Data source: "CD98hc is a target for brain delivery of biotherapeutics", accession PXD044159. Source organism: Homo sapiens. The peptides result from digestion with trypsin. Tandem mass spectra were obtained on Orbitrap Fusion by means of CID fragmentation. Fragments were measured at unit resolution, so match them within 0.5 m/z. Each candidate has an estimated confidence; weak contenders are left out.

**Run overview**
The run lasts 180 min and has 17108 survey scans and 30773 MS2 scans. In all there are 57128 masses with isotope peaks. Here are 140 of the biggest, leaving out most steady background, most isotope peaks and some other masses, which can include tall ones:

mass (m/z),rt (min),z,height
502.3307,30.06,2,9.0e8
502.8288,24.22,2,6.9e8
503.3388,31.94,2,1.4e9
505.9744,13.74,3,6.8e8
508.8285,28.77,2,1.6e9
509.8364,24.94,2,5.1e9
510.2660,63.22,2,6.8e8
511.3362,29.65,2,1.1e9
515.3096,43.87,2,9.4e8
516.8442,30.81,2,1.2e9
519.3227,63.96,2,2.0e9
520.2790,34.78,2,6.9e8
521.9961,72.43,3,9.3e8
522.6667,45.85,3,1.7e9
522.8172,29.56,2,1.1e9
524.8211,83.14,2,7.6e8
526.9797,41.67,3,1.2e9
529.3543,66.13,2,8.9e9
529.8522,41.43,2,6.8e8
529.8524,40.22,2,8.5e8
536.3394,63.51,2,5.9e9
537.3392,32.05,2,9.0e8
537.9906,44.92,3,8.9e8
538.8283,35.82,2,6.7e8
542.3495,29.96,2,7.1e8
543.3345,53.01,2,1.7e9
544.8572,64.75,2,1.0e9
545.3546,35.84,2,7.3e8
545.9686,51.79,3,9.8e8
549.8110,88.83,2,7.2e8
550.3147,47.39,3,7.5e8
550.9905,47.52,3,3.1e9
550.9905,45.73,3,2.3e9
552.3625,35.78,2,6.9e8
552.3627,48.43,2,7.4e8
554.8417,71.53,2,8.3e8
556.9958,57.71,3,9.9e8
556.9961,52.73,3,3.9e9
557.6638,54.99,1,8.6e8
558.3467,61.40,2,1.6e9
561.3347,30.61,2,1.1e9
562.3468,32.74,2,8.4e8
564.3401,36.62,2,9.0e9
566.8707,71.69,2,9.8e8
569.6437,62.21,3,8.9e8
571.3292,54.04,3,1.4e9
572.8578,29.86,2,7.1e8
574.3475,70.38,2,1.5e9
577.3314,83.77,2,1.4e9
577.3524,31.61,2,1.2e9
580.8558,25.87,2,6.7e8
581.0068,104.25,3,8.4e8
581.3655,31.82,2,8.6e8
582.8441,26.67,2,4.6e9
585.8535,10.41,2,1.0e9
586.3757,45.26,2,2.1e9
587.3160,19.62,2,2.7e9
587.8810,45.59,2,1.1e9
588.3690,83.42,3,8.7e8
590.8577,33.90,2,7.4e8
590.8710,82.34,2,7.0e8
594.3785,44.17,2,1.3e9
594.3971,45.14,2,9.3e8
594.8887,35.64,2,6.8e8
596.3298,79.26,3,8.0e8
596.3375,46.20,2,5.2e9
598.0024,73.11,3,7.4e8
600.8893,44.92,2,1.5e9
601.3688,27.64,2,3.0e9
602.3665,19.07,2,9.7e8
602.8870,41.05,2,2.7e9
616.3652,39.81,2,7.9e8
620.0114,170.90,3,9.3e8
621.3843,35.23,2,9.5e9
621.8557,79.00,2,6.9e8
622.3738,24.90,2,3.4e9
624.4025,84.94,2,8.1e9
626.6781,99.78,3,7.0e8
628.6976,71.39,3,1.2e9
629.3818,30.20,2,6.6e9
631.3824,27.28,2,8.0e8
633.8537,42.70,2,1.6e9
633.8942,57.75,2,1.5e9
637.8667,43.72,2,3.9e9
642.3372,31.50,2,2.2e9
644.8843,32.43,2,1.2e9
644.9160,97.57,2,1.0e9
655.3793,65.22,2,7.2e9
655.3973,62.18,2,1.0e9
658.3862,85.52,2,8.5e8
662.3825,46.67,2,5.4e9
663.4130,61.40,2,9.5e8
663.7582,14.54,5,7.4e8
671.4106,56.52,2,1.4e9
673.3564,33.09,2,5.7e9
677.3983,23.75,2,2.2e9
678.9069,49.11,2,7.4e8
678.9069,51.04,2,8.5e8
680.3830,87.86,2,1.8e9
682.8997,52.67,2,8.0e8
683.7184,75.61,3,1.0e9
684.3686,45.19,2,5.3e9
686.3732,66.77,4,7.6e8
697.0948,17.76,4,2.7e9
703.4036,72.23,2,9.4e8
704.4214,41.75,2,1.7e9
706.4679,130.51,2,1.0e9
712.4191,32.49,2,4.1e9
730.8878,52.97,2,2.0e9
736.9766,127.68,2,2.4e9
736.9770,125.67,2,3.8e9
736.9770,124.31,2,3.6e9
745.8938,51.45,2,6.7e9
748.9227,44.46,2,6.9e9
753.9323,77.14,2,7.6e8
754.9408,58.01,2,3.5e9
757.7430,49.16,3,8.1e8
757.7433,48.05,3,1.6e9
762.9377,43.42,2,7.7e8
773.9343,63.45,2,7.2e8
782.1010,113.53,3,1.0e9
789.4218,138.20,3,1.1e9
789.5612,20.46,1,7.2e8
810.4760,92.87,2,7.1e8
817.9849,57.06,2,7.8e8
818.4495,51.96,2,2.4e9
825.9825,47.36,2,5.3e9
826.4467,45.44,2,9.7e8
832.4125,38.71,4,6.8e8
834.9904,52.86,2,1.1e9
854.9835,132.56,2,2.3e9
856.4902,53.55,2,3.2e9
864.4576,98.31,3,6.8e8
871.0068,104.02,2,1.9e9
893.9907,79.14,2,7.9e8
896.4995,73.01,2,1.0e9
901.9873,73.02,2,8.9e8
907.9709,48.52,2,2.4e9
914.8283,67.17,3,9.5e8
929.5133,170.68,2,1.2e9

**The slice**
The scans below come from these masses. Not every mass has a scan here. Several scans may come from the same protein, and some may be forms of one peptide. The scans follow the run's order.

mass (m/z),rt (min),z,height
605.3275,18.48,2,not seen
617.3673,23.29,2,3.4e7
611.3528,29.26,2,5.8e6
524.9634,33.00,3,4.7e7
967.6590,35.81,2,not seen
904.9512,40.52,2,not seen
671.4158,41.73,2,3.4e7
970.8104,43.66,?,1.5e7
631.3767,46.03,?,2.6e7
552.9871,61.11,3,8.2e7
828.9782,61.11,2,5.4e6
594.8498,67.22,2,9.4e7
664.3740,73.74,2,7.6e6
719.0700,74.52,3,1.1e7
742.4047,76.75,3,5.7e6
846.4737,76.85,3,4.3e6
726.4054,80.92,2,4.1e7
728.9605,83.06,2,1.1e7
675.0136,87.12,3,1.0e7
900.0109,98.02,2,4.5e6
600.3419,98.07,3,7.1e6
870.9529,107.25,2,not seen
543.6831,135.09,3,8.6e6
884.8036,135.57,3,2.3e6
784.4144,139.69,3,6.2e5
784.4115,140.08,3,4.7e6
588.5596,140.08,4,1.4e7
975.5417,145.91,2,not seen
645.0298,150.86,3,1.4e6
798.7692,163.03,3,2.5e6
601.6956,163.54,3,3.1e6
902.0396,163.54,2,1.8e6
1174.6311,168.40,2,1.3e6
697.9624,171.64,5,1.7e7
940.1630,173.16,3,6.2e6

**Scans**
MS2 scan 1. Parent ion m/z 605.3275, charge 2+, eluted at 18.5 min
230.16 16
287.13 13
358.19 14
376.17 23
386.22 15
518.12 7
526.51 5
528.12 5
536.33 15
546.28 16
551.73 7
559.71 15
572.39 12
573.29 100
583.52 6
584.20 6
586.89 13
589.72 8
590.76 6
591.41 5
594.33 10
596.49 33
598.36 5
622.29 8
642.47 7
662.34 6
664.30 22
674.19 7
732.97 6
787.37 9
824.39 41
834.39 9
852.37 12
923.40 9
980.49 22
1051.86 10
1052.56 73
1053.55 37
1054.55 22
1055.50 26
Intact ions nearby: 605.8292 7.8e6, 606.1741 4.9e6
Assignment: (tmt)-GVC(cam)GAC(cam)K(tmt)
How sure: high
Alternative assignments: -
Labelled peaks:
230.16 16 unknown
287.13 13 b1
358.19 14 a2 or y1-H2O
376.17 23 y1
386.22 15 b2
518.12 7 unknown
526.51 5 unknown
528.12 5 b3-H2O
536.33 15 y2
546.28 16 b3
551.73 7 unknown
559.71 15 unknown
572.39 12 unknown
573.29 100 unknown
583.52 6 unknown
584.20 6 unknown
586.89 13 unknown
589.72 8 unknown
590.76 6 unknown
591.41 5 unknown
594.33 10 unknown
596.49 33 precursor-H2O²⁺
598.36 5 unknown
622.29 8 unknown
642.47 7 unknown
662.34 6 unknown
664.30 22 y4
674.19 7 b5
732.97 6 unknown
787.37 9 unknown
824.39 41 y5
834.39 9 b6
852.37 12 unknown
923.40 9 y6
980.49 22 unknown
1051.86 10 unknown
1052.56 73 unknown
1053.55 37 unknown
1054.55 22 unknown
1055.50 26 unknown

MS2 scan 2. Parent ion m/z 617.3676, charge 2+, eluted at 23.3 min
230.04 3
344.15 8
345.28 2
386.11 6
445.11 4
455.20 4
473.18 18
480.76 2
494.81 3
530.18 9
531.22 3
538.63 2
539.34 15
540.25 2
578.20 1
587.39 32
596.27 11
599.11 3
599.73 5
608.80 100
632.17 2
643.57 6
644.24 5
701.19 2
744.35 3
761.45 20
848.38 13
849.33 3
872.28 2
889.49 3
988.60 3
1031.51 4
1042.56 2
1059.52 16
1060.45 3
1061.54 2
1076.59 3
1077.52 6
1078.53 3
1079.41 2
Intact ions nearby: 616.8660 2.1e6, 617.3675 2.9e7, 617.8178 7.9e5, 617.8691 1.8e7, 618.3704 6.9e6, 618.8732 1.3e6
Assignment: (tmt)-RFVEQVAR
How sure: high
Alternative assignments: -
Labelled peaks:
230.04 3 unknown
344.15 8 unknown
345.28 2 unknown
386.11 6 b1
445.11 4 unknown
455.20 4 y4-H2O
473.18 18 y4
480.76 2 unknown
494.81 3 unknown
530.18 9 b7²⁺
531.22 3 unknown
538.63 2 unknown
539.34 15 unknown
540.25 2 unknown
578.20 1 unknown
587.39 32 unknown
596.27 11 unknown
599.11 3 unknown
599.73 5 unknown
608.80 100 unknown
632.17 2 b3
643.57 6 unknown
644.24 5 unknown
701.19 2 y6
744.35 3 b4-NH3
761.45 20 b4
848.38 13 y7
849.33 3 y7 M+1
872.28 2 b5-NH3
889.49 3 b5
988.60 3 b6
1031.51 4 a7
1042.56 2 b7-NH3
1059.52 16 b7
1060.45 3 b7 M+1
1061.54 2 unknown
1076.59 3 unknown
1077.52 6 unknown
1078.53 3 unknown
1079.41 2 unknown

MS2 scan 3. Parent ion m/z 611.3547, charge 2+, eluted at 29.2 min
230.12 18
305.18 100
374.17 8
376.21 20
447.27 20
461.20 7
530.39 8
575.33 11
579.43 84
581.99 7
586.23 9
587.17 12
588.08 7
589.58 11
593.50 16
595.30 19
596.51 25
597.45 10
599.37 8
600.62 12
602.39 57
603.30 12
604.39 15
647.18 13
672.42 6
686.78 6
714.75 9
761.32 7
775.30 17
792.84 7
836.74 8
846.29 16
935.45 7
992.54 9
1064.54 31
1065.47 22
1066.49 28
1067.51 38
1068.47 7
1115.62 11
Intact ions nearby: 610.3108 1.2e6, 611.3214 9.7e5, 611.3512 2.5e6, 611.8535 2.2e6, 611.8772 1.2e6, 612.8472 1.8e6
Assignment: (tmt)-GSSWQAK(tmt)
How sure: high
Alternative assignments: -
Labelled peaks:
230.12 18 unknown
305.18 100 unknown
374.17 8 b2
376.21 20 y1
447.27 20 y2
461.20 7 b3
530.39 8 unknown
575.33 11 y3
579.43 84 unknown
581.99 7 unknown
586.23 9 unknown
587.17 12 unknown
588.08 7 unknown
589.58 11 unknown
593.50 16 unknown
595.30 19 unknown
596.51 25 unknown
597.45 10 unknown
599.37 8 unknown
600.62 12 unknown
602.39 57 precursor-H2O²⁺
603.30 12 unknown
604.39 15 unknown
647.18 13 b4
672.42 6 unknown
686.78 6 unknown
714.75 9 unknown
761.32 7 y4
775.30 17 b5
792.84 7 unknown
836.74 8 unknown
846.29 16 b6
935.45 7 y6
992.54 9 unknown
1064.54 31 unknown
1065.47 22 unknown
1066.49 28 unknown
1067.51 38 unknown
1068.47 7 unknown
1115.62 11 unknown

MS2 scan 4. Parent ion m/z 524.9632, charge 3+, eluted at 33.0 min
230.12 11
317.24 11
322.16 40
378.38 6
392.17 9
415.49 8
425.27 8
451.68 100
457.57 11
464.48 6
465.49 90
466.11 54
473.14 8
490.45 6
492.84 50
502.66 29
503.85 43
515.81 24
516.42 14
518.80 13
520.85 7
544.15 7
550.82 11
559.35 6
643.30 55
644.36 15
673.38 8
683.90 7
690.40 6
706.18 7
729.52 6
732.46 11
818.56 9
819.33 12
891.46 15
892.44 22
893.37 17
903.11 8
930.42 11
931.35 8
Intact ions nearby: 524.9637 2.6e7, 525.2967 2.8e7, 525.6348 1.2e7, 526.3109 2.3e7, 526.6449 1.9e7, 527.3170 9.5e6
Assignment: not identified

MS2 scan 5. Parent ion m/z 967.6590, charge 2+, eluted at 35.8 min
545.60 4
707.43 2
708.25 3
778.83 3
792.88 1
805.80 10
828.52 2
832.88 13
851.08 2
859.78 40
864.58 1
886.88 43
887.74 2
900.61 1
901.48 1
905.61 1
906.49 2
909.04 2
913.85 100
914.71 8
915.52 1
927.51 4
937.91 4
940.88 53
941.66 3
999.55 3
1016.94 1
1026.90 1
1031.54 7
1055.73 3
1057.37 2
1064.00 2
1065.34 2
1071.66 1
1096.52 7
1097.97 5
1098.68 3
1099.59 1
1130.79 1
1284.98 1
Assignment: no peptide assigned

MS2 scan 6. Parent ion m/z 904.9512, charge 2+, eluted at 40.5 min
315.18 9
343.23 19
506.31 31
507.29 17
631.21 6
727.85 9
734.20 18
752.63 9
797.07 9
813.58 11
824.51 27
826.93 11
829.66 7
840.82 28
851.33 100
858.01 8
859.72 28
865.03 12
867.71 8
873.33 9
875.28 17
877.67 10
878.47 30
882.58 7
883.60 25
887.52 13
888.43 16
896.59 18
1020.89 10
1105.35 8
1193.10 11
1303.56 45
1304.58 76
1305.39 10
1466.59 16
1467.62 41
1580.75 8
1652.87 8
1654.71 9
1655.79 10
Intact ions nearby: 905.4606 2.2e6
Assignment: (tmt)-LYPTSC(cam)HTAC(cam)TLR
How sure: fairly high
Alternative assignments: -
Labelled peaks:
315.18 9 a1
343.23 19 b1
506.31 31 b2
507.29 17 unknown
631.21 6 b9²⁺
727.85 9 unknown
734.20 18 y12²⁺
752.63 9 unknown
797.07 9 unknown
813.58 11 unknown
824.51 27 unknown
826.93 11 unknown
829.66 7 unknown
840.82 28 unknown
851.33 100 unknown
858.01 8 unknown
859.72 28 unknown
865.03 12 unknown
867.71 8 unknown
873.33 9 unknown
875.28 17 unknown
877.67 10 unknown
878.47 30 unknown
882.58 7 unknown
883.60 25 unknown
887.52 13 unknown
888.43 16 unknown
896.59 18 unknown
1020.89 10 unknown
1105.35 8 y9
1193.10 11 unknown
1303.56 45 y11
1304.58 76 unknown
1305.39 10 unknown
1466.59 16 y12
1467.62 41 unknown
1580.75 8 unknown
1652.87 8 unknown
1654.71 9 unknown
1655.79 10 unknown

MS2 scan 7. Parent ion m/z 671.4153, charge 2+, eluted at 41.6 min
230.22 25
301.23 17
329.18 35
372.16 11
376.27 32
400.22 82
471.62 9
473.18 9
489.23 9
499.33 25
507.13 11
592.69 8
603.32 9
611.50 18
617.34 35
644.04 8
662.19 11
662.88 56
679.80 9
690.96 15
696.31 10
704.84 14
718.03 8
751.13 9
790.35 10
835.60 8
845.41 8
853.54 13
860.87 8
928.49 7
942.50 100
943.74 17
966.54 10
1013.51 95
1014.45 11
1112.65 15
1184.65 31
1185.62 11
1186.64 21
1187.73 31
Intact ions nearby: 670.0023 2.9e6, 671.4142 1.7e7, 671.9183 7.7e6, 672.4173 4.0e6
Assignment: (tmt)-VAPNQNLK(tmt)
How sure: high
Alternative assignments: -
Labelled peaks:
230.22 25 unknown
301.23 17 a1
329.18 35 b1
372.16 11 a2
376.27 32 y1
400.22 82 b2
471.62 9 unknown
473.18 9 unknown
489.23 9 y2
499.33 25 unknown
507.13 11 unknown
592.69 8 unknown
603.32 9 y3
611.50 18 unknown
617.34 35 unknown
644.04 8 unknown
662.19 11 precursor-H2O²⁺
662.88 56 unknown
679.80 9 unknown
690.96 15 unknown
696.31 10 unknown
704.84 14 unknown
718.03 8 unknown
751.13 9 unknown
790.35 10 unknown
835.60 8 b6-H2O
845.41 8 y5
853.54 13 b6
860.87 8 unknown
928.49 7 unknown
942.50 100 y6
943.74 17 unknown
966.54 10 b7
1013.51 95 y7
1014.45 11 y7 M+1
1112.65 15 unknown
1184.65 31 unknown
1185.62 11 unknown
1186.64 21 unknown
1187.73 31 unknown

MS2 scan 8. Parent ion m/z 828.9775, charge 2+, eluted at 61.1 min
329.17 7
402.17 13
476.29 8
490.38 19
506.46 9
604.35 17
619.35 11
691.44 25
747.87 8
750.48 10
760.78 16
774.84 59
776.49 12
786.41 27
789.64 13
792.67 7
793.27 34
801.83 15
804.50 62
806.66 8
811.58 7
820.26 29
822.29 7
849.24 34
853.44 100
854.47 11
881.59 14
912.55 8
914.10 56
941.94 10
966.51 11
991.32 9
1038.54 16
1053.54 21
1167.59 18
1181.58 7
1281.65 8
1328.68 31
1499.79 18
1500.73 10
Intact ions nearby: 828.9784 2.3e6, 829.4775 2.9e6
Assignment: (tmt)-VFQSLPHENK(tmt)
How sure: high
Alternative assignments: -
Labelled peaks:
329.17 7 b1
402.17 13 unknown
476.29 8 b2
490.38 19 y2
506.46 9 unknown
604.35 17 b3
619.35 11 y3
691.44 25 b4
747.87 8 unknown
750.48 10 unknown
760.78 16 unknown
774.84 59 unknown
776.49 12 a5
786.41 27 b5-H2O
789.64 13 unknown
792.67 7 unknown
793.27 34 unknown
801.83 15 unknown
804.50 62 b5
806.66 8 unknown
811.58 7 unknown
820.26 29 precursor-H2O²⁺
822.29 7 unknown
849.24 34 unknown
853.44 100 y5
854.47 11 y5 M+1
881.59 14 unknown
912.55 8 unknown
914.10 56 unknown
941.94 10 unknown
966.51 11 y6
991.32 9 unknown
1038.54 16 b7
1053.54 21 y7
1167.59 18 b8
1181.58 7 y8
1281.65 8 b9
1328.68 31 y9
1499.79 18 unknown
1500.73 10 unknown

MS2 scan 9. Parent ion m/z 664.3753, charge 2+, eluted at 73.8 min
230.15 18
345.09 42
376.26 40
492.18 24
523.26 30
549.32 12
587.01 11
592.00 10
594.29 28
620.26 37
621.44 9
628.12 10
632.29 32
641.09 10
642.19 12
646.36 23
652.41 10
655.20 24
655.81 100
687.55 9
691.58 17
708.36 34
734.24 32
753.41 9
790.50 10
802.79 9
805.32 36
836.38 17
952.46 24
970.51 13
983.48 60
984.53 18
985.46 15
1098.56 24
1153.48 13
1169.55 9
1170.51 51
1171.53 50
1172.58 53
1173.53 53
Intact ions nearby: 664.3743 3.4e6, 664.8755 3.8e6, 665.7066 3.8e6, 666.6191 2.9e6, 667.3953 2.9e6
Assignment: (tmt)-DFQNAFK(tmt)
How sure: high
Alternative assignments: -
Labelled peaks:
230.15 18 unknown
345.09 42 b1
376.26 40 y1
492.18 24 b2
523.26 30 y2
549.32 12 unknown
587.01 11 unknown
592.00 10 unknown
594.29 28 y3
620.26 37 b3
621.44 9 b3 M+1
628.12 10 unknown
632.29 32 unknown
641.09 10 unknown
642.19 12 unknown
646.36 23 unknown
652.41 10 unknown
655.20 24 precursor-H2O²⁺
655.81 100 unknown
687.55 9 unknown
691.58 17 unknown
708.36 34 y4
734.24 32 b4
753.41 9 unknown
790.50 10 unknown
802.79 9 unknown
805.32 36 b5
836.38 17 y5
952.46 24 b6
970.51 13 unknown
983.48 60 y6
984.53 18 y6 M+1
985.46 15 unknown
1098.56 24 unknown
1153.48 13 unknown
1169.55 9 unknown
1170.51 51 unknown
1171.53 50 unknown
1172.58 53 unknown
1173.53 53 unknown

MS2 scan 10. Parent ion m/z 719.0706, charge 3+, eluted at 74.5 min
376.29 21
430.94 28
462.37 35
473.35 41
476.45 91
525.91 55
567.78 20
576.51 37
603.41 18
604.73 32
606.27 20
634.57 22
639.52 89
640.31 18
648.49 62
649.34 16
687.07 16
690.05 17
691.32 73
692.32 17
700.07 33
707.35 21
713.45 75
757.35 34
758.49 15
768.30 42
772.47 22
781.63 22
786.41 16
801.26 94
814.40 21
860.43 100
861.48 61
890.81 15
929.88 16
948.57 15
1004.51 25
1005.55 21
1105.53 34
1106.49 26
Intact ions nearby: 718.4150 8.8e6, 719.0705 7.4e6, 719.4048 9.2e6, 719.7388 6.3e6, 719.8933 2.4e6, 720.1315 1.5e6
Assignment: (tmt)-VVITDGHVTGSPC(cam)GGIK(tmt)
How sure: high
Alternative assignments: -
Labelled peaks:
376.29 21 y1
430.94 28 y6²⁺
462.37 35 unknown
473.35 41 unknown
476.45 91 b7²⁺
525.91 55 b8²⁺
567.78 20 unknown
576.51 37 b9²⁺
603.41 18 y4
604.73 32 b10²⁺
606.27 20 unknown
634.57 22 unknown
639.52 89 b11-H2O²⁺
640.31 18 unknown
648.49 62 b11²⁺
649.34 16 unknown
687.07 16 unknown
690.05 17 unknown
691.32 73 unknown
692.32 17 unknown
700.07 33 y12²⁺
707.35 21 unknown
713.45 75 unknown
757.35 34 y13²⁺ or b5
758.49 15 unknown
768.30 42 unknown
772.47 22 unknown
781.63 22 unknown
786.41 16 a6
801.26 94 unknown
814.40 21 b6
860.43 100 y6
861.48 61 y6 M+1
890.81 15 b16²⁺
929.88 16 unknown
948.57 15 unknown
1004.51 25 y8
1005.55 21 unknown
1105.53 34 y9
1106.49 26 y9 M+1

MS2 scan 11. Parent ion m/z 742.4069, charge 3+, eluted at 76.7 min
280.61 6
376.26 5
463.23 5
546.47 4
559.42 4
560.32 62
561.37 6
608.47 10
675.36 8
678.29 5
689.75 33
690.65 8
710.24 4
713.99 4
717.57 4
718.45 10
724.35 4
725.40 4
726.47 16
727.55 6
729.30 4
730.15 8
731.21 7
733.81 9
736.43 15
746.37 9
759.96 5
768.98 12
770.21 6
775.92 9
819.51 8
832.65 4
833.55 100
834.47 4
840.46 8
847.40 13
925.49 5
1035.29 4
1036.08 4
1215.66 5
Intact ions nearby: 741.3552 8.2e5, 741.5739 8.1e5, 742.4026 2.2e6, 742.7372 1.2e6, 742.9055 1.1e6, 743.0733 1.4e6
Assignment: (tmt)-RVLYAYGYYTGEPSK(tmt)
How sure: high
Alternative assignments: -
Labelled peaks:
280.61 6 y3²⁺
376.26 5 y1
463.23 5 y2
546.47 4 unknown
559.42 4 unknown
560.32 62 y3
561.37 6 y3 M+1
608.47 10 b8²⁺
675.36 8 unknown
678.29 5 unknown
689.75 33 b9²⁺
690.65 8 unknown
710.24 4 unknown
713.99 4 unknown
717.57 4 unknown
718.45 10 unknown
724.35 4 unknown
725.40 4 unknown
726.47 16 unknown
727.55 6 unknown
729.30 4 y5-NH3
730.15 8 unknown
731.21 7 unknown
733.81 9 unknown
736.43 15 precursor-H2O³⁺
746.37 9 y5
759.96 5 b11-H2O²⁺
768.98 12 b11²⁺
770.21 6 unknown
775.92 9 unknown
819.51 8 unknown
832.65 4 unknown
833.55 100 b12²⁺
834.47 4 unknown
840.46 8 unknown
847.40 13 y6
925.49 5 b14²⁺
1035.29 4 unknown
1036.08 4 unknown
1215.66 5 b8

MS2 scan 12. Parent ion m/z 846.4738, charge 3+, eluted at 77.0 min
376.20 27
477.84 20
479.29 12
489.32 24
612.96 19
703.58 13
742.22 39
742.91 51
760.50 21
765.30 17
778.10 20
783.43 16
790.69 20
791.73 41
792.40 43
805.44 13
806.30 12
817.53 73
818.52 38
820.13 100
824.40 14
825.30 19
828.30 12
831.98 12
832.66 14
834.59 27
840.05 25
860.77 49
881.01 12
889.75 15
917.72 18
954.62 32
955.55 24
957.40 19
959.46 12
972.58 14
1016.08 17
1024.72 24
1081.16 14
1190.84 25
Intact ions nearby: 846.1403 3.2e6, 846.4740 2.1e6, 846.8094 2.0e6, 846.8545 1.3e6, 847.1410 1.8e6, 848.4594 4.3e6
Assignment: (tmt)-IMRPDDANVAGNVHGGTILK(tmt) with an M+1 precursor
How sure: medium
Alternative assignments: -
Labelled peaks:
376.20 27 y1
477.84 20 y7²⁺
479.29 12 b6²⁺
489.32 24 y2
612.96 19 y10²⁺
703.58 13 y4
742.22 39 b12²⁺
742.91 51 unknown
760.50 21 y5
765.30 17 unknown
778.10 20 unknown
783.43 16 unknown
790.69 20 y14²⁺
791.73 41 unknown
792.40 43 b13²⁺
805.44 13 unknown
806.30 12 unknown
817.53 73 y6
818.52 38 y6 M+1
820.13 100 unknown
824.40 14 b5-H2O
825.30 19 unknown
828.30 12 unknown
831.98 12 unknown
832.66 14 unknown
834.59 27 unknown
840.05 25 unknown
860.77 49 b14²⁺
881.01 12 unknown
889.75 15 unknown
917.72 18 b16²⁺
954.62 32 y7
955.55 24 y7 M+1
957.40 19 b6
959.46 12 b17-NH3²⁺ or b17-H2O²⁺
972.58 14 unknown
1016.08 17 unknown
1024.72 24 b18²⁺
1081.16 14 b19²⁺
1190.84 25 unknown

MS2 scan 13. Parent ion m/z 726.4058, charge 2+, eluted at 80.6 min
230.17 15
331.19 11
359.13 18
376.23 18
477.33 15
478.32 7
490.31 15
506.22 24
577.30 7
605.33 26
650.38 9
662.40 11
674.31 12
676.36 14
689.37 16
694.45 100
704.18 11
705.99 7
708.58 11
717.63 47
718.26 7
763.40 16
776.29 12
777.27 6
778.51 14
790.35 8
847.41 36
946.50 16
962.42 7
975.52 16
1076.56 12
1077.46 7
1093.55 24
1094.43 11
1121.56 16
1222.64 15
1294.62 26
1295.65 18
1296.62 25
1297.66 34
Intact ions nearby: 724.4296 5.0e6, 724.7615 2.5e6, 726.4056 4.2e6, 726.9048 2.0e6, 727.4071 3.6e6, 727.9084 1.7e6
Assignment: (tmt)-EFVGNWNK(tmt)
How sure: high
Alternative assignments: -
Labelled peaks:
230.17 15 unknown
331.19 11 a1
359.13 18 b1
376.23 18 y1
477.33 15 unknown
478.32 7 unknown
490.31 15 y2
506.22 24 b2
577.30 7 a3
605.33 26 b3
650.38 9 unknown
662.40 11 b4
674.31 12 unknown
676.36 14 y3
689.37 16 unknown
694.45 100 unknown
704.18 11 unknown
705.99 7 unknown
708.58 11 unknown
717.63 47 precursor-H2O²⁺
718.26 7 unknown
763.40 16 unknown
776.29 12 b5
777.27 6 b5 M+1
778.51 14 unknown
790.35 8 y4
847.41 36 y5
946.50 16 y6
962.42 7 b6
975.52 16 unknown
1076.56 12 b7 or y7-NH3
1077.46 7 unknown
1093.55 24 y7
1094.43 11 y7 M+1
1121.56 16 unknown
1222.64 15 unknown
1294.62 26 unknown
1295.65 18 unknown
1296.62 25 unknown
1297.66 34 unknown

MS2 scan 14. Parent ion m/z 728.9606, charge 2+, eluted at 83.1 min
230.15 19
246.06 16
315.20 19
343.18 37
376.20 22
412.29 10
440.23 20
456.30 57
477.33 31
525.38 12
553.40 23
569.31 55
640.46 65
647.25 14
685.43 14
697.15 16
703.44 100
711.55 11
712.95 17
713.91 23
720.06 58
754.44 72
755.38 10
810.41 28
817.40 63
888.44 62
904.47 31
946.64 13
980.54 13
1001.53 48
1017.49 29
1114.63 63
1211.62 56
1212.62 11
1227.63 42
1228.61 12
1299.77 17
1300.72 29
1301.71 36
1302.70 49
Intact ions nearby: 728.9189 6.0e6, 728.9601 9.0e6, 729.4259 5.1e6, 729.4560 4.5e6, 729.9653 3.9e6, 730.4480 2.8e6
Assignment: (tmt)-IIIANPETK(tmt)
How sure: high
Alternative assignments: -
Labelled peaks:
230.15 19 unknown
246.06 16 unknown
315.20 19 a1
343.18 37 b1
376.20 22 y1
412.29 10 unknown
440.23 20 unknown
456.30 57 b2
477.33 31 y2
525.38 12 unknown
553.40 23 unknown
569.31 55 b3
640.46 65 b4
647.25 14 unknown
685.43 14 y4-H2O
697.15 16 unknown
703.44 100 y4
711.55 11 unknown
712.95 17 unknown
713.91 23 unknown
720.06 58 precursor-H2O²⁺
754.44 72 b5
755.38 10 b5 M+1
810.41 28 unknown
817.40 63 y5
888.44 62 y6
904.47 31 unknown
946.64 13 unknown
980.54 13 b7
1001.53 48 y7
1017.49 29 unknown
1114.63 63 y8
1211.62 56 unknown
1212.62 11 unknown
1227.63 42 unknown
1228.61 12 unknown
1299.77 17 unknown
1300.72 29 unknown
1301.71 36 unknown
1302.70 49 unknown

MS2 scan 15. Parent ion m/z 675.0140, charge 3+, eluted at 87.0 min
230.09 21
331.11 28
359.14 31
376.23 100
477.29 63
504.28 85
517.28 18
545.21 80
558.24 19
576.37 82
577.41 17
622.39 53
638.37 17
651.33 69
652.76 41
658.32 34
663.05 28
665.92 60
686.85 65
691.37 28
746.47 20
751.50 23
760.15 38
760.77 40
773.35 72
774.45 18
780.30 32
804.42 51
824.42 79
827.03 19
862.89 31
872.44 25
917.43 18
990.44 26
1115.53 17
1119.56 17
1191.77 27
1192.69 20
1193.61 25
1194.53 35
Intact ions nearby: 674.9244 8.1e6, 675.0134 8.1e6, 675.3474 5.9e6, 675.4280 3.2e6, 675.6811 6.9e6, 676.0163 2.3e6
Assignment: SHTLAQC(cam)LGFQEFQK(tmt)
How sure: fairly high
Alternative assignments: -
Labelled peaks:
230.09 21 unknown
331.11 28 unknown
359.14 31 unknown
376.23 100 y1
477.29 63 unknown
504.28 85 y2
517.28 18 unknown
545.21 80 unknown
558.24 19 b10²⁺
576.37 82 unknown
577.41 17 unknown
622.39 53 b11²⁺
638.37 17 b6
651.33 69 y3
652.76 41 unknown
658.32 34 unknown
663.05 28 unknown
665.92 60 unknown
686.85 65 b12²⁺
691.37 28 unknown
746.47 20 unknown
751.50 23 b13-H2O²⁺
760.15 38 unknown
760.77 40 b13²⁺
773.35 72 unknown
774.45 18 unknown
780.30 32 y4
804.42 51 unknown
824.42 79 b14²⁺
827.03 19 unknown
862.89 31 unknown
872.44 25 unknown
917.43 18 unknown
990.44 26 unknown
1115.53 17 b10
1119.56 17 unknown
1191.77 27 unknown
1192.69 20 unknown
1193.61 25 unknown
1194.53 35 unknown

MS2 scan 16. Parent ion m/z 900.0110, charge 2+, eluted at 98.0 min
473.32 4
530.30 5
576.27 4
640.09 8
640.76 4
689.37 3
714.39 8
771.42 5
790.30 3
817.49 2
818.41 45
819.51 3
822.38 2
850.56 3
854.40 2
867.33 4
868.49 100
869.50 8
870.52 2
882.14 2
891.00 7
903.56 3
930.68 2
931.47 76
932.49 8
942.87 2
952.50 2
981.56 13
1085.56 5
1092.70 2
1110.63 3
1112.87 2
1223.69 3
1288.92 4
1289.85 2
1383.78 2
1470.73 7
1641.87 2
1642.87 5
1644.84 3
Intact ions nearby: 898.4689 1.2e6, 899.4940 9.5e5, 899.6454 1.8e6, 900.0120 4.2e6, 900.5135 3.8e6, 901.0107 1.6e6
Assignment: (tmt)-VSC(cam)LEIPGPSGPK(tmt)
How sure: high
Alternative assignments: -
Labelled peaks:
473.32 4 y2
530.30 5 y3
576.27 4 b3
640.09 8 unknown
640.76 4 unknown
689.37 3 b4
714.39 8 y5
771.42 5 y6
790.30 3 a5
817.49 2 unknown
818.41 45 b5
819.51 3 b5 M+1
822.38 2 unknown
850.56 3 y7-H2O
854.40 2 unknown
867.33 4 unknown
868.49 100 y7
869.50 8 y7 M+1
870.52 2 unknown
882.14 2 unknown
891.00 7 precursor-H2O²⁺
903.56 3 a6
930.68 2 unknown
931.47 76 b6
932.49 8 b6 M+1
942.87 2 unknown
952.50 2 unknown
981.56 13 y8
1085.56 5 b8
1092.70 2 y9-H2O
1110.63 3 y9
1112.87 2 unknown
1223.69 3 y10
1288.92 4 unknown
1289.85 2 unknown
1383.78 2 unknown
1470.73 7 y12
1641.87 2 unknown
1642.87 5 unknown
1644.84 3 unknown

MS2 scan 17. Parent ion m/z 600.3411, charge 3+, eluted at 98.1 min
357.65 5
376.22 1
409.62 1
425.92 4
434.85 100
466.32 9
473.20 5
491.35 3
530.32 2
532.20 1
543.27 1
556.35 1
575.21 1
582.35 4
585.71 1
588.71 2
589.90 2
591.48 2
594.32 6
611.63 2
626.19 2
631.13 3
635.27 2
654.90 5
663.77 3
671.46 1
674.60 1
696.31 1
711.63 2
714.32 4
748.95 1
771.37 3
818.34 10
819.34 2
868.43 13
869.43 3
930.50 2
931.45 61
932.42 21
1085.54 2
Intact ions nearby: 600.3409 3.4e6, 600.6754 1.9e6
Same neutral mass as scan 16, in a different charge state and at about the same time. The peaks in common include that scan's b5, b6, b8, y2, y3, y5, y6 and y7.
Assignment: (tmt)-VSC(cam)LEIPGPSGPK(tmt)
How sure: high
Alternative assignments: -
Labelled peaks:
357.65 5 y5²⁺
376.22 1 unknown
409.62 1 unknown
425.92 4 unknown
434.85 100 y7²⁺
466.32 9 b6²⁺
473.20 5 y2
491.35 3 y8²⁺
530.32 2 y3
532.20 1 unknown
543.27 1 unknown
556.35 1 unknown
575.21 1 unknown
582.35 4 unknown
585.71 1 unknown
588.71 2 unknown
589.90 2 unknown
591.48 2 unknown
594.32 6 precursor-H2O³⁺
611.63 2 unknown
626.19 2 unknown
631.13 3 unknown
635.27 2 b10²⁺
654.90 5 b11-H2O²⁺
663.77 3 b11²⁺
671.46 1 unknown
674.60 1 unknown
696.31 1 unknown
711.63 2 unknown
714.32 4 y5
748.95 1 unknown
771.37 3 y6
818.34 10 b5
819.34 2 b5 M+1
868.43 13 y7
869.43 3 y7 M+1
930.50 2 unknown
931.45 61 b6
932.42 21 b6 M+1
1085.54 2 b8

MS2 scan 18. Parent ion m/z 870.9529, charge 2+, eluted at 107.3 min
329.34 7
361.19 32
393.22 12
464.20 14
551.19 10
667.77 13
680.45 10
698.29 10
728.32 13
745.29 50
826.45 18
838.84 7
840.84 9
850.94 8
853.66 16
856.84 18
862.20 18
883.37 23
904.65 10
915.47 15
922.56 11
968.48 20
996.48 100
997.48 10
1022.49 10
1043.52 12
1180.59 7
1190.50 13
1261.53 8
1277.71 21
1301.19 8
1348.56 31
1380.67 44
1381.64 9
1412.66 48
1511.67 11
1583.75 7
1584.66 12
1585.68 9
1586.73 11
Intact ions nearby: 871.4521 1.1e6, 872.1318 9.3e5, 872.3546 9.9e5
Assignment: (tmt)-YASFQGIPSAEWR
How sure: high
Alternative assignments: -
Labelled peaks:
329.34 7 unknown
361.19 32 y2
393.22 12 b1
464.20 14 b2
551.19 10 b3
667.77 13 unknown
680.45 10 b4-H2O
698.29 10 b4
728.32 13 y6-NH3
745.29 50 y6
826.45 18 b5
838.84 7 unknown
840.84 9 unknown
850.94 8 unknown
853.66 16 unknown
856.84 18 unknown
862.20 18 precursor-H2O²⁺
883.37 23 b6
904.65 10 unknown
915.47 15 y8
922.56 11 unknown
968.48 20 a7
996.48 100 b7
997.48 10 b7 M+1
1022.49 10 unknown
1043.52 12 y9
1180.59 7 b9
1190.50 13 y10
1261.53 8 unknown
1277.71 21 y11
1301.19 8 unknown
1348.56 31 y12
1380.67 44 b11
1381.64 9 b11 M+1
1412.66 48 unknown
1511.67 11 unknown
1583.75 7 unknown
1584.66 12 unknown
1585.68 9 unknown
1586.73 11 unknown

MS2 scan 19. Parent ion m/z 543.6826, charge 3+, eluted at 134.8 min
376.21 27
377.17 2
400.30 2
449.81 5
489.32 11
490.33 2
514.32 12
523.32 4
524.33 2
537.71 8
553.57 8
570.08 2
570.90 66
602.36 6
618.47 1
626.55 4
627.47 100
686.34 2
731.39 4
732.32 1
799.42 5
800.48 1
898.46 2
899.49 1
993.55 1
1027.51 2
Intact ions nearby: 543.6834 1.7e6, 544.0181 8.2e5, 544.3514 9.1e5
Assignment: (tmt)-SK(tmt)GVYFIK(tmt)
How sure: high
Alternative assignments: -
Labelled peaks:
376.21 27 y1
377.17 2 y1 M+1
400.30 2 unknown
449.81 5 y5²⁺
489.32 11 y2
490.33 2 y2 M+1
514.32 12 unknown
523.32 4 unknown
524.33 2 unknown
537.71 8 precursor-H2O³⁺
553.57 8 unknown
570.08 2 unknown
570.90 66 b6²⁺
602.36 6 unknown
618.47 1 unknown
626.55 4 unknown
627.47 100 b7²⁺
686.34 2 unknown
731.39 4 b3
732.32 1 b3 M+1
799.42 5 y4
800.48 1 y4 M+1
898.46 2 y5
899.49 1 y5 M+1
993.55 1 b5
1027.51 2 unknown

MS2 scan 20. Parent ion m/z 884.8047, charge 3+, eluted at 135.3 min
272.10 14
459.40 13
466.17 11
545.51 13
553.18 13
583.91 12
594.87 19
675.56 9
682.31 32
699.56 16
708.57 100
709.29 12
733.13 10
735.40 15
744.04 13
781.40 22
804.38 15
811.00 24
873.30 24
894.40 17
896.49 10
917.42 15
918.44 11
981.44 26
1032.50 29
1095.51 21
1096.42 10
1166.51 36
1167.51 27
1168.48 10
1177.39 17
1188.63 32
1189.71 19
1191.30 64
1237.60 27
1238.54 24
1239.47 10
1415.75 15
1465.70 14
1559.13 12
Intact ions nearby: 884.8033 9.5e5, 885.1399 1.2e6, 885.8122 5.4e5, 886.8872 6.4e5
Assignment: (tmt)-TLMTQIDGVNLAANSLVESGHPR
How sure: high
Alternative assignments: -
Labelled peaks:
272.10 14 y2
459.40 13 b6²⁺
466.17 11 y4
545.51 13 unknown
553.18 13 y5
583.91 12 y11²⁺
594.87 19 b9²⁺
675.56 9 unknown
682.31 32 y6
699.56 16 b11-H2O²⁺
708.57 100 b11²⁺
709.29 12 unknown
733.13 10 y14²⁺
735.40 15 b12-H2O²⁺ or b12-NH3²⁺
744.04 13 b12²⁺
781.40 22 y7
804.38 15 b5
811.00 24 y16²⁺
873.30 24 unknown
894.40 17 y8
896.49 10 unknown
917.42 15 b6
918.44 11 b6 M+1
981.44 26 y9
1032.50 29 b7
1095.51 21 y10
1096.42 10 y10 M+1
1166.51 36 y11
1167.51 27 y11 M+1
1168.48 10 unknown
1177.39 17 unknown
1188.63 32 b9
1189.71 19 b9 M+1
1191.30 64 b21²⁺
1237.60 27 y12
1238.54 24 y12 M+1
1239.47 10 unknown
1415.75 15 b11
1465.70 14 unknown
1559.13 12 unknown

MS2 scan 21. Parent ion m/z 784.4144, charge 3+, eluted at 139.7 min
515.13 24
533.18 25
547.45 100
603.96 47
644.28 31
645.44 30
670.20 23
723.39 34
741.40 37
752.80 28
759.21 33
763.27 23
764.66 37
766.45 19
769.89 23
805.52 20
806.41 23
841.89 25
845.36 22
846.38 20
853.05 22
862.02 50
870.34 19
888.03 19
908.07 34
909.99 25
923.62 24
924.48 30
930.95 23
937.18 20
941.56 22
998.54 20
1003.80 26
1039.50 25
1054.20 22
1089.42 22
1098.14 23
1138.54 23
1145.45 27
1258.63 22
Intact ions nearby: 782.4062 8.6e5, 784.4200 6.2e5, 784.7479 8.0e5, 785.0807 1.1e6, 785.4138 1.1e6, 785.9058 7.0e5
Assignment: (tmt)-GLDAHLEQIFQEAHGMVAR
How sure: fairly high
Alternative assignments: -
Labelled peaks:
515.13 24 b3
533.18 25 y5
547.45 100 b8²⁺
603.96 47 b9²⁺
644.28 31 unknown
645.44 30 unknown
670.20 23 y6
723.39 34 b5
741.40 37 y7 or b11²⁺
752.80 28 unknown
759.21 33 unknown
763.27 23 unknown
764.66 37 unknown
766.45 19 unknown
769.89 23 unknown
805.52 20 unknown
806.41 23 unknown
841.89 25 b13²⁺
845.36 22 unknown
846.38 20 unknown
853.05 22 unknown
862.02 50 unknown
870.34 19 y8
888.03 19 unknown
908.07 34 unknown
909.99 25 b14²⁺ or y16-H2O²⁺
923.62 24 unknown
924.48 30 unknown
930.95 23 unknown
937.18 20 unknown
941.56 22 unknown
998.54 20 y9
1003.80 26 b16²⁺
1039.50 25 unknown
1054.20 22 unknown
1089.42 22 b18²⁺
1098.14 23 unknown
1138.54 23 unknown
1145.45 27 y10
1258.63 22 y11

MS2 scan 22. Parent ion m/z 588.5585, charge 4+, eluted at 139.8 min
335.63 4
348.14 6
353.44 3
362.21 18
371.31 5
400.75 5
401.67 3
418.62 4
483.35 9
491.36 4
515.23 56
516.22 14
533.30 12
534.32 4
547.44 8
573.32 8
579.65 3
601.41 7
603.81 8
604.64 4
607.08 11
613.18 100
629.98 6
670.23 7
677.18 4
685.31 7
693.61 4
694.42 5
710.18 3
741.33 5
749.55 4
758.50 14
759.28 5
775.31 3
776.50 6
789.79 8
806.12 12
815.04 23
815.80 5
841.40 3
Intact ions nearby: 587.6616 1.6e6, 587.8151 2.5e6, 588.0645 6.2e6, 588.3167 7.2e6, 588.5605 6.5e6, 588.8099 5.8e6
Same neutral mass as scan 21, in a different charge state and at about the same time. The peaks in common include scan 21's b3, b9²⁺, b13²⁺, y5 and y6.
Assignment: (tmt)-GLDAHLEQIFQEAHGMVAR
How sure: high
Alternative assignments: -
Labelled peaks:
335.63 4 unknown
348.14 6 unknown
353.44 3 unknown
362.21 18 b5²⁺
371.31 5 unknown
400.75 5 unknown
401.67 3 unknown
418.62 4 unknown
483.35 9 b7²⁺
491.36 4 unknown
515.23 56 b3
516.22 14 b3 M+1
533.30 12 y5
534.32 4 y5 M+1
547.44 8 unknown
573.32 8 y10²⁺
579.65 3 unknown
601.41 7 unknown
603.81 8 b9²⁺
604.64 4 unknown
607.08 11 b14³⁺ or y16-H2O³⁺
613.18 100 y16³⁺
629.98 6 y11²⁺
670.23 7 y6
677.18 4 unknown
685.31 7 unknown
693.61 4 unknown
694.42 5 unknown
710.18 3 unknown
741.33 5 unknown
749.55 4 unknown
758.50 14 y13²⁺
759.28 5 unknown
775.31 3 unknown
776.50 6 unknown
789.79 8 unknown
806.12 12 b12²⁺ or y14-H2O²⁺
815.04 23 y14²⁺
815.80 5 unknown
841.40 3 b13²⁺

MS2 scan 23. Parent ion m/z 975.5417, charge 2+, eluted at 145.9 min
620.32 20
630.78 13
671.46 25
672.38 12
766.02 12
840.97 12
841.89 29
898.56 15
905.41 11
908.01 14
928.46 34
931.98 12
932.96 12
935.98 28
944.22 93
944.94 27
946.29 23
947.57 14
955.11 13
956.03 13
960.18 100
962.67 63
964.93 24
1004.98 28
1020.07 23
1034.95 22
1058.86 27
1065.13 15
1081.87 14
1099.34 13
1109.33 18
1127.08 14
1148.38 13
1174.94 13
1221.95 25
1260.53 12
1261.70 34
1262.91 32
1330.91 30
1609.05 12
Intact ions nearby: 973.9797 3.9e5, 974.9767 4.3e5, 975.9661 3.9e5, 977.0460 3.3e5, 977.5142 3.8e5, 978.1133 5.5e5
Assignment: (tmt)-ILSNFAENPDMLK(tmt)
How sure: low
Alternative assignments: -
Labelled peaks:
620.32 20 y3
630.78 13 unknown
671.46 25 unknown
672.38 12 unknown
766.02 12 unknown
840.97 12 unknown
841.89 29 unknown
898.56 15 unknown
905.41 11 unknown
908.01 14 unknown
928.46 34 unknown
931.98 12 unknown
932.96 12 unknown
935.98 28 unknown
944.22 93 unknown
944.94 27 unknown
946.29 23 unknown
947.57 14 unknown
955.11 13 unknown
956.03 13 unknown
960.18 100 unknown
962.67 63 unknown
964.93 24 unknown
1004.98 28 unknown
1020.07 23 unknown
1034.95 22 unknown
1058.86 27 unknown
1065.13 15 unknown
1081.87 14 unknown
1099.34 13 unknown
1109.33 18 unknown
1127.08 14 unknown
1148.38 13 unknown
1174.94 13 unknown
1221.95 25 unknown
1260.53 12 unknown
1261.70 34 unknown
1262.91 32 unknown
1330.91 30 b10
1609.05 12 unknown

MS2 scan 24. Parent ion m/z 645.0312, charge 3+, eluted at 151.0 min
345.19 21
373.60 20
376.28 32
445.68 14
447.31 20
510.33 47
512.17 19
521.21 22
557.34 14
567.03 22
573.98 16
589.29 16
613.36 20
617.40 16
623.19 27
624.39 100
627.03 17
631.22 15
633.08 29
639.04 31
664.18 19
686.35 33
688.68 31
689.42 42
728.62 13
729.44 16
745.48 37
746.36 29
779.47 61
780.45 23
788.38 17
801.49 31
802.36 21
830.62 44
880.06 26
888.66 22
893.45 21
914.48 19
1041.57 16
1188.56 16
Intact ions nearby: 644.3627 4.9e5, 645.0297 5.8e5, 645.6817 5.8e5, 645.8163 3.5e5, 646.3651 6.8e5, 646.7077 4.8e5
Assignment: (tmt)-RPFPYEIDEILGVR
How sure: high
Alternative assignments: -
Labelled peaks:
345.19 21 unknown
373.60 20 unknown
376.28 32 unknown
445.68 14 b5²⁺
447.31 20 unknown
510.33 47 b6²⁺
512.17 19 unknown
521.21 22 unknown
557.34 14 y5
567.03 22 b7²⁺
573.98 16 unknown
589.29 16 unknown
613.36 20 b3-NH3
617.40 16 unknown
623.19 27 unknown
624.39 100 b8²⁺
627.03 17 unknown
631.22 15 unknown
633.08 29 unknown
639.04 31 precursor-H2O³⁺
664.18 19 unknown
686.35 33 y6
688.68 31 b9²⁺
689.42 42 unknown
728.62 13 unknown
729.44 16 unknown
745.48 37 b10²⁺
746.36 29 unknown
779.47 61 unknown
780.45 23 unknown
788.38 17 unknown
801.49 31 y7
802.36 21 unknown
830.62 44 b12²⁺
880.06 26 b13²⁺
888.66 22 unknown
893.45 21 unknown
914.48 19 y8
1041.57 16 unknown
1188.56 16 unknown

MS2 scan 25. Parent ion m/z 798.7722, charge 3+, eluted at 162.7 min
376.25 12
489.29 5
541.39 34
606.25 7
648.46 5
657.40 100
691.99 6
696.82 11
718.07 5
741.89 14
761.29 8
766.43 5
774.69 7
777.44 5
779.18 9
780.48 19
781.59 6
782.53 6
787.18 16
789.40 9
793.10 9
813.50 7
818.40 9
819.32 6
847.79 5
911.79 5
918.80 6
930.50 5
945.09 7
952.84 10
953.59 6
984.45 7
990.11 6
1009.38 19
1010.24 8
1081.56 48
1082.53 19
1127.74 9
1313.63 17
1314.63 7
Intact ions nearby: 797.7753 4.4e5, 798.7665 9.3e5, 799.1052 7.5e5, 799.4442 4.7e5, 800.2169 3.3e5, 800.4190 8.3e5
Assignment: (tmt)-GEQLGVVTNWPPSLEAALQR
How sure: fairly high
Alternative assignments: -
Labelled peaks:
376.25 12 unknown
489.29 5 unknown
541.39 34 y10²⁺
606.25 7 unknown
648.46 5 b10-H2O²⁺
657.40 100 b4 or b10²⁺
691.99 6 unknown
696.82 11 b11-H2O²⁺
718.07 5 unknown
741.89 14 y13²⁺
761.29 8 unknown
766.43 5 unknown
774.69 7 unknown
777.44 5 unknown
779.18 9 unknown
780.48 19 unknown
781.59 6 unknown
782.53 6 unknown
787.18 16 unknown
789.40 9 b13-H2O²⁺ or b13-NH3²⁺
793.10 9 precursor-H2O³⁺
813.50 7 b6
818.40 9 unknown
819.32 6 unknown
847.79 5 unknown
911.79 5 unknown
918.80 6 unknown
930.50 5 unknown
945.09 7 unknown
952.84 10 unknown
953.59 6 unknown
984.45 7 y9
990.11 6 unknown
1009.38 19 unknown
1010.24 8 unknown
1081.56 48 y10
1082.53 19 y10 M+1
1127.74 9 b9
1313.63 17 b10
1314.63 7 b10 M+1

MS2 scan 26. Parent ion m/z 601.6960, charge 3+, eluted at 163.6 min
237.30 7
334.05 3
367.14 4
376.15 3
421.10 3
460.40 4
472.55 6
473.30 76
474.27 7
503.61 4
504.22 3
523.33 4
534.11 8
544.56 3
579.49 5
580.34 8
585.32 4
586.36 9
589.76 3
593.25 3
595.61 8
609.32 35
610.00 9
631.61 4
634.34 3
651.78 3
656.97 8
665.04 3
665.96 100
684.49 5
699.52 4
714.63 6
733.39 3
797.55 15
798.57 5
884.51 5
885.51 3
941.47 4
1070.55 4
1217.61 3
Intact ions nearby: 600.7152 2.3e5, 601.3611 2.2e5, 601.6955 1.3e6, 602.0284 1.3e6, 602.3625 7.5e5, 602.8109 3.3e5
Assignment: (tmt)-LLEVLSGEM(ox)LPK(tmt)
How sure: high
Alternative assignments: -
Labelled peaks:
237.30 7 y2²⁺
334.05 3 unknown
367.14 4 y4²⁺
376.15 3 y1
421.10 3 unknown
460.40 4 y6²⁺
472.55 6 unknown
473.30 76 y2
474.27 7 y2 M+1
503.61 4 unknown
504.22 3 unknown
523.33 4 unknown
534.11 8 unknown
544.56 3 unknown
579.49 5 unknown
580.34 8 unknown
585.32 4 b3
586.36 9 y3
589.76 3 unknown
593.25 3 unknown
595.61 8 unknown
609.32 35 b9²⁺
610.00 9 y9²⁺
631.61 4 unknown
634.34 3 unknown
651.78 3 unknown
656.97 8 b10-H2O²⁺
665.04 3 unknown
665.96 100 b10²⁺
684.49 5 b4
699.52 4 unknown
714.63 6 unknown
733.39 3 y4
797.55 15 b5
798.57 5 b5 M+1
884.51 5 b6
885.51 3 b6 M+1
941.47 4 b7
1070.55 4 b8
1217.61 3 b9

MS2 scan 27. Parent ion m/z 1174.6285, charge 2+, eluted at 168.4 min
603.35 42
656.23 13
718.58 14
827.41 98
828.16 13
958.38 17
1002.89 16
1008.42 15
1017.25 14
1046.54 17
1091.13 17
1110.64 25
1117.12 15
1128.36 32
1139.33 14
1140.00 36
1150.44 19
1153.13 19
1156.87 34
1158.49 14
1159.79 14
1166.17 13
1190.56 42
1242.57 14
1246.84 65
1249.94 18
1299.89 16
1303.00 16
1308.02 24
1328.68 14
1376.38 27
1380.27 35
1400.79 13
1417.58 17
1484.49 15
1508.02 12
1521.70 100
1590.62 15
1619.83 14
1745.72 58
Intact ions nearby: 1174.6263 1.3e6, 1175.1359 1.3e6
Assignment: (tmt)-PGSQLDSMLGSLQSDLNK(tmt)
How sure: medium
Alternative assignments: -
Labelled peaks:
603.35 42 y3
656.23 13 unknown
718.58 14 unknown
827.41 98 b6
828.16 13 unknown
958.38 17 unknown
1002.89 16 unknown
1008.42 15 unknown
1017.25 14 unknown
1046.54 17 y7
1091.13 17 unknown
1110.64 25 unknown
1117.12 15 unknown
1128.36 32 unknown
1139.33 14 unknown
1140.00 36 unknown
1150.44 19 unknown
1153.13 19 unknown
1156.87 34 unknown
1158.49 14 b9
1159.79 14 unknown
1166.17 13 unknown
1190.56 42 y9
1242.57 14 unknown
1246.84 65 unknown
1249.94 18 unknown
1299.89 16 unknown
1303.00 16 unknown
1308.02 24 unknown
1328.68 14 unknown
1376.38 27 unknown
1380.27 35 unknown
1400.79 13 unknown
1417.58 17 unknown
1484.49 15 unknown
1508.02 12 unknown
1521.70 100 y12
1590.62 15 unknown
1619.83 14 y13-NH3
1745.72 58 b15

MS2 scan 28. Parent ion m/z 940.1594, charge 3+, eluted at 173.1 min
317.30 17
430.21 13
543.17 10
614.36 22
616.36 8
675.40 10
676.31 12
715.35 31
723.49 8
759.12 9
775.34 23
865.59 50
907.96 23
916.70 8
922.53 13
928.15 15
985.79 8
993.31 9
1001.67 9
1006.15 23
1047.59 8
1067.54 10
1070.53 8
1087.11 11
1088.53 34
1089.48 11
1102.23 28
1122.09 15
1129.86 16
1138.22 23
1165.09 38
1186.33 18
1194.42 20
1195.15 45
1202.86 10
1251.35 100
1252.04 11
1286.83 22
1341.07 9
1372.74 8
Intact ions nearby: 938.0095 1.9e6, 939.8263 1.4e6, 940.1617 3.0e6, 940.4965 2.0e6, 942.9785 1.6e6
Assignment: (tmt)-LASLTPGFSGADVANVC(cam)NEAALIAAR with an M+1 precursor
How sure: low
Alternative assignments: (tmt)-LASLTPGFSGADVAN(deam)VC(cam)NEAALIAAR [very low]; (tmt)-LASLTPGFSGADVANVC(cam)N(deam)EAALIAAR [very low]
Labelled peaks under the best match:
317.30 17 y3
430.21 13 y4
543.17 10 y5
614.36 22 y6 or b4
616.36 8 b11²⁺
675.40 10 unknown
676.31 12 unknown
715.35 31 b5
723.49 8 b13²⁺
759.12 9 b14²⁺
775.34 23 unknown
865.59 50 b16²⁺
907.96 23 unknown
916.70 8 unknown
922.53 13 unknown
928.15 15 unknown
985.79 8 unknown
993.31 9 unknown
1001.67 9 unknown
1006.15 23 unknown
1047.59 8 unknown
1067.54 10 unknown
1070.53 8 y10-H2O
1087.11 11 unknown
1088.53 34 y10
1089.48 11 y10 M+1
1102.23 28 unknown
1122.09 15 unknown
1129.86 16 unknown
1138.22 23 b21²⁺
1165.09 38 unknown
1186.33 18 unknown
1194.42 20 unknown
1195.15 45 unknown
1202.86 10 y24²⁺
1251.35 100 b23²⁺
1252.04 11 unknown
1286.83 22 b24²⁺
1341.07 9 unknown
1372.74 8 y13

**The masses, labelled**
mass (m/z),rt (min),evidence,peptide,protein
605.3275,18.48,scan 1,(tmt)-GVC(cam)GAC(cam)K(tmt),PXN
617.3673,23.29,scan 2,(tmt)-RFVEQVAR,COL6A2
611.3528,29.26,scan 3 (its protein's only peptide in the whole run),(tmt)-GSSWQAK(tmt),KDM5A (rests on one peptide)
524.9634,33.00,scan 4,unknown,-
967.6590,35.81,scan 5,unknown,-
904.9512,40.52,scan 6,(tmt)-LYPTSC(cam)HTAC(cam)TLR,MFGE8
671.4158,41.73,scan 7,(tmt)-VAPNQNLK(tmt),COL6A2
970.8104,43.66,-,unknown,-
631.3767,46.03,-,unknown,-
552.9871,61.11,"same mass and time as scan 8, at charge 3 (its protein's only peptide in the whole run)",(tmt)-VFQSLPHENK(tmt),CSTB (rests on one peptide)
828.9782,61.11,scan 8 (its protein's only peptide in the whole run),(tmt)-VFQSLPHENK(tmt),CSTB (rests on one peptide)
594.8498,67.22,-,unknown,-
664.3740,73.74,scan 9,(tmt)-DFQNAFK(tmt),PALS1 (or a close relative)
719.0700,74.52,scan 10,(tmt)-VVITDGHVTGSPC(cam)GGIK(tmt),COL6A2
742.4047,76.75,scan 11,(tmt)-RVLYAYGYYTGEPSK(tmt),MGST3
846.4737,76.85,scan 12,(tmt)-IMRPDDANVAGNVHGGTILK(tmt) with an M+1 precursor (uncertain),"ACOT7, if the peptide is right"
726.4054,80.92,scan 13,(tmt)-EFVGNWNK(tmt),MFGE8
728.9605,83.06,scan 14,(tmt)-IIIANPETK(tmt),DIP2C
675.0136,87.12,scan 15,SHTLAQC(cam)LGFQEFQK(tmt),SPTB
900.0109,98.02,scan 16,(tmt)-VSC(cam)LEIPGPSGPK(tmt),COL6A2
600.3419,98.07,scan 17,(tmt)-VSC(cam)LEIPGPSGPK(tmt),COL6A2
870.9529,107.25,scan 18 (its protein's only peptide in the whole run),(tmt)-YASFQGIPSAEWR,LHFPL6 (rests on one peptide)
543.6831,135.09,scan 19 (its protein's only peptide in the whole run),(tmt)-SK(tmt)GVYFIK(tmt),DNAH17 (rests on one peptide)
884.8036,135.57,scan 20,(tmt)-TLMTQIDGVNLAANSLVESGHPR,SPTB
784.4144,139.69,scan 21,(tmt)-GLDAHLEQIFQEAHGMVAR,SPTB
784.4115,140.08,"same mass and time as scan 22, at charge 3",(tmt)-GLDAHLEQIFQEAHGMVAR,SPTB
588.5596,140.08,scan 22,(tmt)-GLDAHLEQIFQEAHGMVAR,SPTB
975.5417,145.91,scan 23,(tmt)-ILSNFAENPDMLK(tmt) (uncertain),"ARMCX2, if the peptide is right"
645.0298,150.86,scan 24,(tmt)-RPFPYEIDEILGVR,ARMCX2
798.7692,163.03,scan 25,(tmt)-GEQLGVVTNWPPSLEAALQR,DIP2C
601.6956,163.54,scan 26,(tmt)-LLEVLSGEM(ox)LPK(tmt),SPTB
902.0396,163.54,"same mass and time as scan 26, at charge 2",(tmt)-LLEVLSGEM(ox)LPK(tmt),SPTB
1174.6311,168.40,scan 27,(tmt)-PGSQLDSMLGSLQSDLNK(tmt) (uncertain),"PXN, if the peptide is right"
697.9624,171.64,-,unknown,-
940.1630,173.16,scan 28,(tmt)-LASLTPGFSGADVANVC(cam)NEAALIAAR with an M+1 precursor (only a guess),"AFG3L2, if the peptide is right"

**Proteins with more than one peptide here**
- Scans 2, 7, 10, 16 and 17: 4 peptides of Collagen alpha-2(VI) chain (COL6A2, P12110). These scans cover residues 158-174, 190-197, 249-261 and 854-861 of its 1019 residues.
- Scans 6 and 13: 2 peptides of Lactadherin (MFGE8, Q08431). These scans cover residues 181-188 and 207-219 of its 387 residues.
- Scans 14 and 25: 2 peptides of Disco-interacting protein 2 homolog C (DIP2C, Q9Y2E4). These scans cover residues 307-326 and 1355-1363 of its 1556 residues.
- Scans 15, 20, 21, 22 and 26: 4 peptides of Spectrin beta chain, erythrocytic (SPTB, P11277). These scans cover residues 91-102, 688-706, 899-921 and 1161-1175 of its 2137 residues.